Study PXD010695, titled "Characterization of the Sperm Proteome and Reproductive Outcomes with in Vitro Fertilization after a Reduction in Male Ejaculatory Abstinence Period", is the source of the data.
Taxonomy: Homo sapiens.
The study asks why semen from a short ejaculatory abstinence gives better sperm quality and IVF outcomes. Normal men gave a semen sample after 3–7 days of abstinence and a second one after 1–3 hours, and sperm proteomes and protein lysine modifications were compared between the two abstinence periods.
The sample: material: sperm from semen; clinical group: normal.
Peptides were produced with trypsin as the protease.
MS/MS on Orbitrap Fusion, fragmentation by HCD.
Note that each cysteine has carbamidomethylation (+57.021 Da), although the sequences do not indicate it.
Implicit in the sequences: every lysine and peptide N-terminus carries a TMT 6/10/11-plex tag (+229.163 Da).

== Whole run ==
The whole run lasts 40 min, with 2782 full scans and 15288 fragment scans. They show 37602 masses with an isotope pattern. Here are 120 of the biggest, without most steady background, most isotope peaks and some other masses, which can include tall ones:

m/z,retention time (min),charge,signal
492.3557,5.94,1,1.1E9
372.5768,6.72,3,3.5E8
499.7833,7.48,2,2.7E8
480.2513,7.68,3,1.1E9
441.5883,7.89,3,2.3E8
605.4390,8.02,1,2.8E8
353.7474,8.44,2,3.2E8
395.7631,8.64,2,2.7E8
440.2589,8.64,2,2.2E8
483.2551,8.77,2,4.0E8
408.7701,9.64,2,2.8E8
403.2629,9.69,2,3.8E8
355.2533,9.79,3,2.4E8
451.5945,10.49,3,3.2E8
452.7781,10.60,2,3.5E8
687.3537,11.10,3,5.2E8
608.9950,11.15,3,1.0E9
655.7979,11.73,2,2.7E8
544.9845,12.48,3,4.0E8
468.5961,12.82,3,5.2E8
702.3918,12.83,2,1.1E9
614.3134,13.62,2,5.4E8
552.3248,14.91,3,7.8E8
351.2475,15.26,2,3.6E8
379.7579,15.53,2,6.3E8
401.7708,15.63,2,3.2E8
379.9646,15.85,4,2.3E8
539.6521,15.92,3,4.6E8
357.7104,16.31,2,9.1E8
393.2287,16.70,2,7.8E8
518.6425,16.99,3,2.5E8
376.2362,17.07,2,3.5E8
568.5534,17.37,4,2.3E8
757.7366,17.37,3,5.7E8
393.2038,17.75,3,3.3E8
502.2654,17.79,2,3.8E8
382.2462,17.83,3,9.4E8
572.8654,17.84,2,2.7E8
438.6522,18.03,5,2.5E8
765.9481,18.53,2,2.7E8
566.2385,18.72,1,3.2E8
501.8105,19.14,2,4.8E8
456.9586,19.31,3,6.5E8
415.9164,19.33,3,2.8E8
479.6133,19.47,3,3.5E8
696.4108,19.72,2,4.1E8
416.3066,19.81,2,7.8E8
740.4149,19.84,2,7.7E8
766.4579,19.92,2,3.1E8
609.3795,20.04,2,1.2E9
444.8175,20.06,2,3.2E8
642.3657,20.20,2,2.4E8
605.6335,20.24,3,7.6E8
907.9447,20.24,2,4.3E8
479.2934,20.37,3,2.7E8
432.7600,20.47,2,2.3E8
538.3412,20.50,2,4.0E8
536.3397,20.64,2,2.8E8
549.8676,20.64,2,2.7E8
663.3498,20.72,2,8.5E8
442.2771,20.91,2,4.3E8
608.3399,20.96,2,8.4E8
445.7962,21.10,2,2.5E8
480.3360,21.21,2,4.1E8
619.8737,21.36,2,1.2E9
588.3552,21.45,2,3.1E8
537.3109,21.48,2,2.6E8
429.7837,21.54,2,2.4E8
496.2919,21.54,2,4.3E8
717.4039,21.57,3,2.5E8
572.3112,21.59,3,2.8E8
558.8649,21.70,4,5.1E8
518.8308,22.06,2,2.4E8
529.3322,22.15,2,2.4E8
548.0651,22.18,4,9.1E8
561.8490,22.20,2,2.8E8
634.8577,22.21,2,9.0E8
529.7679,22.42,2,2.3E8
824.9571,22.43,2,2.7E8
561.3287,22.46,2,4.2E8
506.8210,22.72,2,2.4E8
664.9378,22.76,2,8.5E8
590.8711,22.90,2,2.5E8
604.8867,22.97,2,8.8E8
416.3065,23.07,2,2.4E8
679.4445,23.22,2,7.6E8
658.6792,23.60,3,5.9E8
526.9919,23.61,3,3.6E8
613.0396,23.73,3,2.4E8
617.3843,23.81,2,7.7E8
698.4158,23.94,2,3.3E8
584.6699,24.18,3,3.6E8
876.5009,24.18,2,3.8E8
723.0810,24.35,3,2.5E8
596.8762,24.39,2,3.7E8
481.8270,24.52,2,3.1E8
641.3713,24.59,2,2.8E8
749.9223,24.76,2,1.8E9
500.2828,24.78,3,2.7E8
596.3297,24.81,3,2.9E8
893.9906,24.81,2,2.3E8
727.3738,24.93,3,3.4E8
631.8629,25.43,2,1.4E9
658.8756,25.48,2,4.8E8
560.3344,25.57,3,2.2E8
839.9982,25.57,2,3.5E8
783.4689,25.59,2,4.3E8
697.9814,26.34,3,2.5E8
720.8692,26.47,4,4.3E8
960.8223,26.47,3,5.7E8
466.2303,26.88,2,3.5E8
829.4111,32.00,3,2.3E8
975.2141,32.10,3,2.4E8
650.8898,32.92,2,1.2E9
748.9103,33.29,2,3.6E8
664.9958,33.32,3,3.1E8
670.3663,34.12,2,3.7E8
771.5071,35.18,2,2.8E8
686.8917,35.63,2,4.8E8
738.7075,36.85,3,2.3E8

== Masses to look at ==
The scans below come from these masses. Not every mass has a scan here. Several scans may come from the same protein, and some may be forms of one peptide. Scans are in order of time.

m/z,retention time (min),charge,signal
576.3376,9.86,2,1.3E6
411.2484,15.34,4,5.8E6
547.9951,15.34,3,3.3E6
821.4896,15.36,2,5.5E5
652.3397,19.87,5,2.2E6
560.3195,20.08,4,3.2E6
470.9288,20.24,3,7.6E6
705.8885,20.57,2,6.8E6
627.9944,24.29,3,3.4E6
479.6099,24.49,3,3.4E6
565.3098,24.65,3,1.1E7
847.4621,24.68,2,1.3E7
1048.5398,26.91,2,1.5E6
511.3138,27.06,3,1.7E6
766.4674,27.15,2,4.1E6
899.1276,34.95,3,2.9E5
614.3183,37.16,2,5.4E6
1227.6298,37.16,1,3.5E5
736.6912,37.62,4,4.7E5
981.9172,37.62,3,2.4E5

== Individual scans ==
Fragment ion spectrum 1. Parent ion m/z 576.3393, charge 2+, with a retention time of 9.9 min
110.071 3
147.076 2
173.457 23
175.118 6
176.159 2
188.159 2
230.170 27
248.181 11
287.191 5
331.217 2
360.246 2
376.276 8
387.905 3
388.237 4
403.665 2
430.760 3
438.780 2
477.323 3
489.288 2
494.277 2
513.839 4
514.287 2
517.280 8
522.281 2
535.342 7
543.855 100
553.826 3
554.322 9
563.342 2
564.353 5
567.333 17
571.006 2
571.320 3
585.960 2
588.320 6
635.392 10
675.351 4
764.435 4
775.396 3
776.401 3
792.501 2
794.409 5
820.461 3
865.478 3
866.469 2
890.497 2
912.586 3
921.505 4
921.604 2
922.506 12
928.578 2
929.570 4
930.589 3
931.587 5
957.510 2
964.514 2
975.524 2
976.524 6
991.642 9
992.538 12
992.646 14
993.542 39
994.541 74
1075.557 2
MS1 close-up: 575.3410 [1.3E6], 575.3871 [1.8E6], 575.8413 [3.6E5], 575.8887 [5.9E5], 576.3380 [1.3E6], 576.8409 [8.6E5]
Annotation:
230.170: cleaved tag
287.191: b1
360.246: a2
376.276: y1
388.237: b2
477.323: y2
489.288: a3
517.280: b3
564.353: y3
567.333: parent-H2O^2
588.320: b4
635.392: y4
675.351: b5
764.435: y5
776.401: b6
865.478: y6
Assignment: GTEASTK - very high

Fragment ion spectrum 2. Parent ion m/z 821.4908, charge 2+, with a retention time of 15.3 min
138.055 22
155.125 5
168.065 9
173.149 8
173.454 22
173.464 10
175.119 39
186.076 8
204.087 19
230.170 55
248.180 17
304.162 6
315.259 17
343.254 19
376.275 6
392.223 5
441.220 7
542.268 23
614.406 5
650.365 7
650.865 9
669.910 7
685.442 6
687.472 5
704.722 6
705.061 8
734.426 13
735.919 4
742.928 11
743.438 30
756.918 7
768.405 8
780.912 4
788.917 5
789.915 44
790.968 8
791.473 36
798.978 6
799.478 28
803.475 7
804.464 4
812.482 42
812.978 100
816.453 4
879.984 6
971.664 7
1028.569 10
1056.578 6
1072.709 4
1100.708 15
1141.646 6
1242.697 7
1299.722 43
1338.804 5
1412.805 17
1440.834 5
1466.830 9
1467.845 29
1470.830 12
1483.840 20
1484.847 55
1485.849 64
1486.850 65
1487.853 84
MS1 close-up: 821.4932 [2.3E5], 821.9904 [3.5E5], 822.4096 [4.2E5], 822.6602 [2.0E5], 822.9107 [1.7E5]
Annotation:
175.119: y1
230.170: cleaved tag
304.162: y2
315.259: a1
343.254: b1
441.220: y3
542.268: y4
614.406: b4
650.365: y9^2
650.865: y9^2 13C
669.910: b8^2
734.426: b9^2
812.482: parent-H2O^2
812.978: parent-NH3^2
971.664: b5
1028.569: y6
1072.709: a6
1100.708: b6
1141.646: y7
1242.697: y8
1299.722: y9
1338.804: b8
1467.845: b9
Assignment: IGTLKETHER - very high

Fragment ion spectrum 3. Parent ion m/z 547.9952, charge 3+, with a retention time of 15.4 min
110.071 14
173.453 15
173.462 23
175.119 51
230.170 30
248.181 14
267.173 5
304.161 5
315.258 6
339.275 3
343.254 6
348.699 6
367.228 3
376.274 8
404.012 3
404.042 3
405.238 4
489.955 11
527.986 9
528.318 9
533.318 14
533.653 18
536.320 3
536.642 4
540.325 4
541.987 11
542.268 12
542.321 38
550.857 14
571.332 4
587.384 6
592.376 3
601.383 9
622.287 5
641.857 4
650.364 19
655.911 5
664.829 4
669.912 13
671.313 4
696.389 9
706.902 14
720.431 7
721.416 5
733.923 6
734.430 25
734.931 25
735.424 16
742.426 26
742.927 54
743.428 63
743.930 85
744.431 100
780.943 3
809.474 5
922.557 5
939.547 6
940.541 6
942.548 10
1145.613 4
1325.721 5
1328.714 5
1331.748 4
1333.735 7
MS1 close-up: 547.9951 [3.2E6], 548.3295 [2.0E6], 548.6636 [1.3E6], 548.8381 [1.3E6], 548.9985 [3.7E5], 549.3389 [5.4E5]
The same neutral mass as scan 2, at another charge and at about the same time. The peaks in common include scan 2's b1, b8^2, b9^2, y1, y2, y4 and y9^2.
Annotation:
110.071: immonium H
175.119: y1
230.170: cleaved tag
304.161: y2
315.258: a1
343.254: b1
541.987: parent-H2O^3
542.268: y4
542.321: parent-NH3^3
550.857: b6^2
571.332: y7^2
592.376: b7-H2O^2
601.383: b7^2
641.857: y9-NH3^2
650.364: y9^2
669.912: b8^2
671.313: y5
734.430: b9^2
734.931: b9^2 13C
Assignment: IGTLKETHER - very high

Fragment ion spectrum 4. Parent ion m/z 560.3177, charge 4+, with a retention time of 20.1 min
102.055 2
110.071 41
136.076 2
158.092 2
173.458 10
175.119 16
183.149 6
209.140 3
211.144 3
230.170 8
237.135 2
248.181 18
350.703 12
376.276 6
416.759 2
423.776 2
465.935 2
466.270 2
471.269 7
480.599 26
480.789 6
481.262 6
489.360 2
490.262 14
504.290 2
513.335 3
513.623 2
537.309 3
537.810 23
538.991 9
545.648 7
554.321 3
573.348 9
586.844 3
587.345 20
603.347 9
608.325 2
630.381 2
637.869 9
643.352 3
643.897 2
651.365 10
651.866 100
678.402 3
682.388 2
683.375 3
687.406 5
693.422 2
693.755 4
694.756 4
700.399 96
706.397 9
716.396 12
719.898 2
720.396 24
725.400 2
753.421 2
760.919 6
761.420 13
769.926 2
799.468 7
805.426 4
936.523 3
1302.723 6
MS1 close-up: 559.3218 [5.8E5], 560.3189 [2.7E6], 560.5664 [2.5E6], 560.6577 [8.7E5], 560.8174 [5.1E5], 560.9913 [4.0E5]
Annotation:
102.055: immonium E
110.071: immonium H
158.092: y1-NH3
175.119: y1
183.149: internal PL-CO
209.140: internal HV-CO
211.144: internal PL
230.170: cleaved tag
237.135: internal HV
350.703: y6^2
416.759: b3^2
480.599: b8^3
480.789: b4^2
490.262: y4
513.623: b9^3
537.810: b5^2
587.345: b6^2
603.347: y5
643.352: b7-NH3^2
651.866: b7^2
682.388: y6-H2O
683.375: y6-NH3
700.399: y6
720.396: b8^2
760.919: b9-H2O^2
761.420: b9-NH3^2
769.926: b9^2
799.468: y7
936.523: y8
1302.723: b7
Assignment: KNMQNVEHVPLSLDR - very high

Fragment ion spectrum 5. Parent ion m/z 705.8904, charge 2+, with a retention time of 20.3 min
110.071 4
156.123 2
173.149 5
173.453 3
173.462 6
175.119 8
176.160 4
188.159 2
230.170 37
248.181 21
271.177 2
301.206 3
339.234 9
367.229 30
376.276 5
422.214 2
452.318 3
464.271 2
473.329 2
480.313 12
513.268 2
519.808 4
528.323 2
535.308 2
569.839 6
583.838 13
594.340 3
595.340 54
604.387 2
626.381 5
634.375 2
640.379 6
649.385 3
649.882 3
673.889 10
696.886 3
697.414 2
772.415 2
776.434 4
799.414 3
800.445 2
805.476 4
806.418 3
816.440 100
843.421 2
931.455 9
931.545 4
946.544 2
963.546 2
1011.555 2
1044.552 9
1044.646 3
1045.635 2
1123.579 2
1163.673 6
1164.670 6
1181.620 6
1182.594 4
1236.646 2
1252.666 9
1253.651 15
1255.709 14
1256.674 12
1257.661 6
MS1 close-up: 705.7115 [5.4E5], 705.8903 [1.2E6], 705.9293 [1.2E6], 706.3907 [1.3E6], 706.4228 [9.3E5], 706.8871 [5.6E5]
Annotation:
110.071: immonium H
175.119: y1
230.170: cleaved tag
271.177: y2-NH3
339.234: a1
367.229: b1
452.318: a2
480.313: b2
595.340: b3
696.886: parent-H2O^2
799.414: y7-NH3
805.476: b5
816.440: y7
963.546: b7
1044.552: y9
1123.579: b8
Assignment: HIDPLTGCLR - very high

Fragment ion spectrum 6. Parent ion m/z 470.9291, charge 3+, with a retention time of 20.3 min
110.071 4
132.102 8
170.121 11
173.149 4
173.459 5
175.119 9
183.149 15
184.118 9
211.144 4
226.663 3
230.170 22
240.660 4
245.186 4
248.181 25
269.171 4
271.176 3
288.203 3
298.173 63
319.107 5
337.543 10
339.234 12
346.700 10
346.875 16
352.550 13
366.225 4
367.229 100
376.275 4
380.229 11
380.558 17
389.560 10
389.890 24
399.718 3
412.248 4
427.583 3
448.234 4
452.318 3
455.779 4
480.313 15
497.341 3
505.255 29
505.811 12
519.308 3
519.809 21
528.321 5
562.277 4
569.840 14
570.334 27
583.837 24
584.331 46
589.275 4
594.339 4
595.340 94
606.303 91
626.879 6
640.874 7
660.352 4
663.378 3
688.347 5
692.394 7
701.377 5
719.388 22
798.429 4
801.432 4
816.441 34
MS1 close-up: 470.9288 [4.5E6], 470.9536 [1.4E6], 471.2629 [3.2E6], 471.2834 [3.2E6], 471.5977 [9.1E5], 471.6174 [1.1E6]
Same neutral mass as scan 5, in a different charge state and at about the same time. The peaks in common include scan 5's b1, b2, b3, y1 and y7.
Annotation:
110.071: immonium H
175.119: y1
183.149: internal PL-CO
184.118: b1^2
211.144: internal PL
230.170: cleaved tag
240.660: b2^2
271.176: y2-NH3
288.203: y2
298.173: b3^2
319.107: internal TGC
339.234: a1
346.700: b4^2
367.229: b1
399.718: y7-H2O^2
448.234: y3
452.318: a2
480.313: b2
505.255: y4
589.275: y5-NH3
595.340: b3
606.303: y5
692.394: b4
701.377: y6-H2O
719.388: y6
798.429: y7-H2O
816.441: y7
Assignment: HIDPLTGCLR - very high

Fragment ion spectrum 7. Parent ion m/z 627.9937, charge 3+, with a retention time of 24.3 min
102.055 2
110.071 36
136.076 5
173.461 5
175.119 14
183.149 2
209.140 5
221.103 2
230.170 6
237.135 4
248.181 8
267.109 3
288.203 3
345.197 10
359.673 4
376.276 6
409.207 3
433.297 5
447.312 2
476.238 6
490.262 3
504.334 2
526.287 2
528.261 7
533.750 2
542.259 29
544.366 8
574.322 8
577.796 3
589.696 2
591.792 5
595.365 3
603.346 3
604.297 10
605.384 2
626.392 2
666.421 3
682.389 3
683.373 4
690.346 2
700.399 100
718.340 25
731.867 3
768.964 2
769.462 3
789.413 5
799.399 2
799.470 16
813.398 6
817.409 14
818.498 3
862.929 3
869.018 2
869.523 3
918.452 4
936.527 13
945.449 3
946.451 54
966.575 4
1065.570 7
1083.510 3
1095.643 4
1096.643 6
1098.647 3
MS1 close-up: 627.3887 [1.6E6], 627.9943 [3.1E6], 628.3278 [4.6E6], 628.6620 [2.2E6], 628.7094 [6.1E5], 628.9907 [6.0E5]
Compared with scan 4, the neutral mass is about 356.28 Da lighter. Shared peaks include that scan's y1, y4, y5, y6, y7 and y8. Shifted by that mass, divided by the ion's charge: that scan's b7 to 946.451 (b6 here), b8^2 to 542.259 (b7^2 here), b9^2 to 591.792 (b8^2 here).
Annotation:
102.055: immonium E
110.071: immonium H
175.119: y1
209.140: internal HV-CO
230.170: cleaved tag
237.135: internal HV
267.109: internal EH
345.197: b1
476.238: b2
490.262: y4
526.287: internal PLSLD
533.750: b7-NH3^2
542.259: b7^2
591.792: b8^2
603.346: y5
604.297: b3
682.389: y6-H2O
683.373: y6-NH3
690.346: a4
700.399: y6
718.340: b4
731.867: b11-NH3^2
789.413: a5
799.399: b5-H2O
799.470: y7
817.409: b5
918.452: a6
936.527: y8
946.451: b6
1065.570: y9
1083.510: b7
Assignment: N[Deamidated]MQNVEHVPLSLDR - very high

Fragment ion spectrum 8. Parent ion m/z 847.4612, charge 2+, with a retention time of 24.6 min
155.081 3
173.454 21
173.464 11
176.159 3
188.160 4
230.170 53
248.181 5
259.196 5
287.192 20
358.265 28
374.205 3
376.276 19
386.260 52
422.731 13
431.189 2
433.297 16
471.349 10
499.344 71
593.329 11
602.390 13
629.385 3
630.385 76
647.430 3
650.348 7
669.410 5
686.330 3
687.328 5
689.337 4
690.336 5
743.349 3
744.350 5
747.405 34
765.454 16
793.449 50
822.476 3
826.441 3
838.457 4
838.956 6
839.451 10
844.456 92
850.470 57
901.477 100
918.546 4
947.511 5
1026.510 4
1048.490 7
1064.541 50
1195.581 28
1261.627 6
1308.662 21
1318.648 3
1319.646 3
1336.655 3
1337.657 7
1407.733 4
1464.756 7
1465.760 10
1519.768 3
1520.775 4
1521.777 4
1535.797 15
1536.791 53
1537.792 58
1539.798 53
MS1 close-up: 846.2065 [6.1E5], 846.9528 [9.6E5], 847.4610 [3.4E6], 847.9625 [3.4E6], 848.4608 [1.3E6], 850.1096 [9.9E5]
Annotation:
155.081: internal GP
230.170: cleaved tag
259.196: a1
287.192: b1
358.265: a2
376.276: y1
386.260: b2
422.731: y6^2
433.297: y2
471.349: a3
499.344: b3
593.329: y3
602.390: a4
630.385: b4
650.348: y4
747.405: y5
765.454: a5
793.449: b5
822.476: a6
838.457: parent-H2O^2
838.956: parent-NH3^2
839.451: parent-NH3^2 13C
844.456: y6
850.470: b6
901.477: y7
1064.541: y8
1195.581: y9
1261.627: b10
1308.662: y10
1318.648: b11
1319.646: b11 13C
1407.733: y11
Assignment: GVLMYGPPGCGK - very high

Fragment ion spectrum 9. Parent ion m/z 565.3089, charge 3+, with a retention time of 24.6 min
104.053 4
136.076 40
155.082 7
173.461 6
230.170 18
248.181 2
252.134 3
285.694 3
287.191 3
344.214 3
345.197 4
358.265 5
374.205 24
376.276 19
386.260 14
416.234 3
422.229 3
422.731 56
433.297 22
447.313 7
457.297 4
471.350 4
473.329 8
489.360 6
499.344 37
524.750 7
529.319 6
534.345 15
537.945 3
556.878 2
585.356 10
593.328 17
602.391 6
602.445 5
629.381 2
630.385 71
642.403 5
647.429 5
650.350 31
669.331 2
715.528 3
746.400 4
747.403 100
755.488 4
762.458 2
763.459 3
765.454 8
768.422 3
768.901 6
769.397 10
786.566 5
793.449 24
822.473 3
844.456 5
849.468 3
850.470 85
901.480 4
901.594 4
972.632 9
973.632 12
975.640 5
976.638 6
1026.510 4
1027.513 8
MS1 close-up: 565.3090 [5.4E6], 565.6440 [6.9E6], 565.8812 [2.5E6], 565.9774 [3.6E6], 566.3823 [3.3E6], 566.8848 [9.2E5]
Same neutral mass as scan 8, at another charge and at about the same time. The peaks in common include scan 8's y1, y2, y3, y4, y5, y6, y6^2 and y7.
Annotation:
104.053: immonium M
136.076: immonium Y
155.082: internal GP
230.170: cleaved tag
252.134: internal GPP
287.191: b1
358.265: a2
374.205: y5^2
376.276: y1
386.260: b2
422.731: y6^2
433.297: y2
471.350: a3
499.344: b3
593.328: y3
602.391: a4
630.385: b4
650.350: y4
747.403: y5
765.454: a5
793.449: b5
822.473: a6
844.456: y6
850.470: b6
901.480: y7
Assignment: GVLMYGPPGCGK - very high

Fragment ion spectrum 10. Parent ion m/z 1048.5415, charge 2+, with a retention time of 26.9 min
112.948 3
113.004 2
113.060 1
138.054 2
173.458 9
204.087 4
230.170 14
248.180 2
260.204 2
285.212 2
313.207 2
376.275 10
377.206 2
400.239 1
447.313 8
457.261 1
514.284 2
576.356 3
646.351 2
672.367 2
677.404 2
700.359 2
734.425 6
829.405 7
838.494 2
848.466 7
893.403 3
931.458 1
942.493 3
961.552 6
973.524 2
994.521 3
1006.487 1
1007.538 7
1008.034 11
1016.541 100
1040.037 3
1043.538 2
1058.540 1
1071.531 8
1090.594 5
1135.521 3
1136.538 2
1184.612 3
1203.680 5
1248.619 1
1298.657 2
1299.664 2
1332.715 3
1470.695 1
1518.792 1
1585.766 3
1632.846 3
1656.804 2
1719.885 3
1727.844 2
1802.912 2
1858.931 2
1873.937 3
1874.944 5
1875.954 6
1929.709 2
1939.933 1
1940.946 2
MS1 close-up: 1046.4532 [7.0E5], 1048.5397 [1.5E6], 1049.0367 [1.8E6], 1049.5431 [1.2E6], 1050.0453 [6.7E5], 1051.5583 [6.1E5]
Annotation:
230.170: cleaved tag
376.275: y1
377.206: b1
400.239: b2-CH4SO
447.313: y2
457.261: b3-CH4SO
514.284: b4-CH4SO
576.356: y3
677.404: y4
700.359: b5-CH4SO
734.425: y5
829.405: b6-CH4SO
848.466: y6
893.403: b6
942.493: b7-CH4SO
961.552: y7
1006.487: b7
1016.541: parent-CH4SO^2
1040.037: parent-NH3^2
1071.531: b8-CH4SO
1090.594: y8
1135.521: b8
1184.612: b9-CH4SO
1203.680: y9
1248.619: b9
1298.657: b10-CH4SO
1299.664: b10-CH4SO 13C
1332.715: y10
1518.792: y11
1585.766: b13-CH4SO
1632.846: y13
1656.804: b14-CH4SO
1719.885: y14
Assignment: M[Oxidation]SGGWELELNGTEAK - very high

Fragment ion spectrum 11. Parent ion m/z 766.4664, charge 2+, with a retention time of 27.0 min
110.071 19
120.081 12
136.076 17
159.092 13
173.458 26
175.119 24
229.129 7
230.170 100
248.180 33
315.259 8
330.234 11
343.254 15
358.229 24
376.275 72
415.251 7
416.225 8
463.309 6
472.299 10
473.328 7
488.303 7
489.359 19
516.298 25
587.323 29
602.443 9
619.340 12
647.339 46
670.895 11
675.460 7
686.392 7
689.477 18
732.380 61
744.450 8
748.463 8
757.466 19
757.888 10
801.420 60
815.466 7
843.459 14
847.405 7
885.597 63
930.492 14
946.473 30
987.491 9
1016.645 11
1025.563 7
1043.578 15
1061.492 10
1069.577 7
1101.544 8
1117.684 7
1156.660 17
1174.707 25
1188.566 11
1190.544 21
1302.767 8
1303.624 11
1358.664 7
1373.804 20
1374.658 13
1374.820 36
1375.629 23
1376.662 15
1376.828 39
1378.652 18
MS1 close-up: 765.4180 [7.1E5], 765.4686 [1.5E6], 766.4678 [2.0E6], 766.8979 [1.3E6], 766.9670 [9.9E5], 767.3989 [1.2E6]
Annotation:
230.170: cleaved tag
330.234: a1
358.229: b1
376.275: y1
415.251: b2
488.303: a3
489.359: y2
516.298: b3
602.443: y3
619.340: a4
647.339: b4
689.477: y4
757.466: parent-H2O^2
815.466: a6
843.459: b6
885.597: y6
930.492: b7
1016.645: y7
1025.563: b8-H2O
1043.578: b8
1117.684: y8
1156.660: b9
1174.707: y9
Assignment: QGTMPVSLLK - very high

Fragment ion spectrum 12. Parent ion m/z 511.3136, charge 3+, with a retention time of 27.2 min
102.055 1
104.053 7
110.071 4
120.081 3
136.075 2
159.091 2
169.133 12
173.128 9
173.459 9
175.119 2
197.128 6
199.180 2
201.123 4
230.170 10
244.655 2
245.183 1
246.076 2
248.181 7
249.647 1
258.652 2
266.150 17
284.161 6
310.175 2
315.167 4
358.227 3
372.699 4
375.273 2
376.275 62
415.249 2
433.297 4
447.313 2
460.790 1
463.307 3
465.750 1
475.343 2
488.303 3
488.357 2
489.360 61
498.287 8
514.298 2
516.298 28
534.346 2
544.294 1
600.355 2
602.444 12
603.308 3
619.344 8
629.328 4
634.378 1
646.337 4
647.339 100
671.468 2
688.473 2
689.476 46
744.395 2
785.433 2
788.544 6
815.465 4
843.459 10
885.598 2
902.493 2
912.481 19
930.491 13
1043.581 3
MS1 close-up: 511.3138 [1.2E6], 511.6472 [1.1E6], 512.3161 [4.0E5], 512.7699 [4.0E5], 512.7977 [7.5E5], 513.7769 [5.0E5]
The same neutral mass as scan 11, at another charge and at about the same time. Recurring here: scan 11's b6, b7, b8, y1, y2, y3, y4 and y6.
Annotation:
104.053: immonium M
169.133: internal PV-CO
173.128: internal SL-CO
197.128: internal PV
201.123: internal SL
230.170: cleaved tag
245.183: y2^2
266.150: internal PVS-H2O
284.161: internal PVS
358.227: b1
376.275: y1
415.249: b2
488.303: a3
489.360: y2
498.287: b3-H2O
516.298: b3
602.444: y3
619.344: a4
629.328: b4-H2O
647.339: b4
671.468: y4-H2O
689.476: y4
744.395: b5
788.544: y5
815.465: a6
843.459: b6
885.598: y6
902.493: a7
912.481: b7-H2O
930.491: b7
1043.581: b8
Assignment: QGTMPVSLLK - very high

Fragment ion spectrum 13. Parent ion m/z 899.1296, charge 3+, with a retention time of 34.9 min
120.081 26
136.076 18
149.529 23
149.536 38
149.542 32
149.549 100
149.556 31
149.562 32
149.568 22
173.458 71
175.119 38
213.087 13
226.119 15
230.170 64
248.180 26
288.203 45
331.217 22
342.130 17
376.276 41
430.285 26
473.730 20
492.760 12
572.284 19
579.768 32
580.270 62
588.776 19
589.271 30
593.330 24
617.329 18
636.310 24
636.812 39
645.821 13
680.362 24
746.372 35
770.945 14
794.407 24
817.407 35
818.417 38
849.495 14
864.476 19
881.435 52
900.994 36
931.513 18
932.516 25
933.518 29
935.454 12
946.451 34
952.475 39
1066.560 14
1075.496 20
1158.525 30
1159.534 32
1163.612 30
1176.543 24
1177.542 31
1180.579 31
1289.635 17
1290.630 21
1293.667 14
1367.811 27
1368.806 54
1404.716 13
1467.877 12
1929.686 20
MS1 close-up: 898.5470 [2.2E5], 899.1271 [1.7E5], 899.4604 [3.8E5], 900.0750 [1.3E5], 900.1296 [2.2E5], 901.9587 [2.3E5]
Annotation:
230.170: cleaved tag
376.276: y1
593.330: y3
617.329: b3
680.362: y4
746.372: b4
794.407: y5
817.407: b5
881.435: y6
935.454: y7-NH3
946.451: b6
952.475: y7
1075.496: b7
1158.525: b8-H2O
1159.534: b8-H2O 13C
1176.543: b8
1177.542: b8 13C
1180.579: y9
1289.635: b9
1290.630: b9 13C
1293.667: y10
Assignment: CVQEAEETLLIDIASNSGCK - very high

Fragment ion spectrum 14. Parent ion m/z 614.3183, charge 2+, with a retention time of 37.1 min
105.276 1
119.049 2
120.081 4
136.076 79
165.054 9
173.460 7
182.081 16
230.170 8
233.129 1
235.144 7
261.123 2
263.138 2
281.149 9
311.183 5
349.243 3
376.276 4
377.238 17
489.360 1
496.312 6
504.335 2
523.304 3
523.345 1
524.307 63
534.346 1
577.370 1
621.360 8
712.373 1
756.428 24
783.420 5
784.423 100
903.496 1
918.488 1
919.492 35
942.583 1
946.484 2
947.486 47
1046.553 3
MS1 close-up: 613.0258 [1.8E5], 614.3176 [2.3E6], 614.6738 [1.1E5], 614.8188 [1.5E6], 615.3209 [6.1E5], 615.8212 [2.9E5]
Annotation:
120.081: immonium F
136.076: immonium Y
182.081: y1
230.170: cleaved tag
233.129: internal PY-CO
261.123: internal PY
263.138: y2-H2O
281.149: y2
349.243: a1
377.238: b1
496.312: a2
524.307: b2
621.360: b3
756.428: a4
784.423: b4
919.492: a5
947.486: b5
1046.553: b6
Assignment: FFPYYVY - very high

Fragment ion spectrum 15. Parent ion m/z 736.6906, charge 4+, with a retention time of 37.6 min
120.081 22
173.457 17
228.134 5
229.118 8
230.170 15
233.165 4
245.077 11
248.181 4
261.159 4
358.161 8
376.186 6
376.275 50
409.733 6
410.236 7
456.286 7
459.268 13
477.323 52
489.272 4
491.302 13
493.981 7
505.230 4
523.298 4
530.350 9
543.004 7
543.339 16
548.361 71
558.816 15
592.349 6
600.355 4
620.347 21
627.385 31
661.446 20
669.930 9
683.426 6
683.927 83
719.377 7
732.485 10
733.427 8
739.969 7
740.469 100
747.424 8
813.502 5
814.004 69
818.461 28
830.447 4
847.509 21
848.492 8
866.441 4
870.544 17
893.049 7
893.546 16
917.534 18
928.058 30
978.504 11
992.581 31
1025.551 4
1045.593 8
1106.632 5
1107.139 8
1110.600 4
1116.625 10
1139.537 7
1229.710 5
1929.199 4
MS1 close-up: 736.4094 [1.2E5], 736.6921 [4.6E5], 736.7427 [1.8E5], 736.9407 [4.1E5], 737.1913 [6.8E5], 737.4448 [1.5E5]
Annotation:
120.081: immonium F
229.118: internal ID
230.170: cleaved tag
233.165: internal IF-CO
245.077: internal DE
261.159: internal IF
358.161: internal IDE
376.186: internal FID
376.275: y1
477.323: y2
489.272: internal IFID
505.230: internal FIDE
530.350: y3-H2O
543.339: b6^2
548.361: y3
627.385: b8^2
661.446: y4
683.927: b9^2
732.485: y5
740.469: b10^2
814.004: b11^2
847.509: y6
870.544: b12^2
928.058: b13^2
992.581: b14^2
1106.632: b16^2
1107.139: b16^2 13C
Assignment: LAKENAPAIIFIDEIDAIATK - very high
Apparently also in the isolation window: LQEFAVQALMNLEDK/3 at m/z 736.41, with y2 491.302, b3 600.355, y3 620.347, y4 733.427, b4 747.424, b5 818.461, b6 917.534, b7 1045.593, b8 1116.625, b9 1229.710

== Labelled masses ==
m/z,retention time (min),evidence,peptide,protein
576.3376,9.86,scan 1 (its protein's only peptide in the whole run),GTEASTK,CDK5RAP3 (rests on one peptide)
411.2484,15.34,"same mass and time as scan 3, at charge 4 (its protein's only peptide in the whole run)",IGTLKETHER,PLCZ1 (rests on one peptide)
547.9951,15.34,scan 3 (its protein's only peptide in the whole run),IGTLKETHER,PLCZ1 (rests on one peptide)
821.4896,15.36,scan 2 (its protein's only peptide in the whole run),IGTLKETHER,PLCZ1 (rests on one peptide)
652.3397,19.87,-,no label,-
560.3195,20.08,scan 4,KNMQNVEHVPLSLDR,PSMB1
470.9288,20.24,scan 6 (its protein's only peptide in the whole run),HIDPLTGCLR,CYB5D1 (rests on one peptide)
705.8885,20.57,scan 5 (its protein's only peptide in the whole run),HIDPLTGCLR,CYB5D1 (rests on one peptide)
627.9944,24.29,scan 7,N[Deamidated]MQNVEHVPLSLDR,PSMB1
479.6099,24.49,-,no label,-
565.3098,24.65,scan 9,GVLMYGPPGCGK,PSMC4
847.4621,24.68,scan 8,GVLMYGPPGCGK,PSMC4
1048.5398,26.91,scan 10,M[Oxidation]SGGWELELNGTEAK,C1QBP
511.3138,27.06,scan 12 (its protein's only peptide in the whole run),QGTMPVSLLK,NUP43 (rests on one peptide)
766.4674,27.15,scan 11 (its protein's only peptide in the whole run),QGTMPVSLLK,NUP43 (rests on one peptide)
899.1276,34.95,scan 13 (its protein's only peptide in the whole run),CVQEAEETLLIDIASNSGCK,OCRL (rests on one peptide)
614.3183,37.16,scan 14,FFPYYVY,PSMB1
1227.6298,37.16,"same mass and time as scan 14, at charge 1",FFPYYVY,PSMB1
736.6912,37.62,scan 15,LAKENAPAIIFIDEIDAIATK,PSMC4
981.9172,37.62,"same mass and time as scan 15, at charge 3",LAKENAPAIIFIDEIDAIATK,PSMC4

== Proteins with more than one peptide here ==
- Scans 4, 7 and 14: 3 peptides of Proteasome subunit beta type-1 (PSMB1, P20618). These scans cover residues 129-135 and 184-198 of its 241 residues.
- Scans 8, 9 and 15: 2 peptides of 26S proteasome regulatory subunit 6B (PSMC4, P43686). These scans cover residues 201-212 and 253-273 of its 418 residues.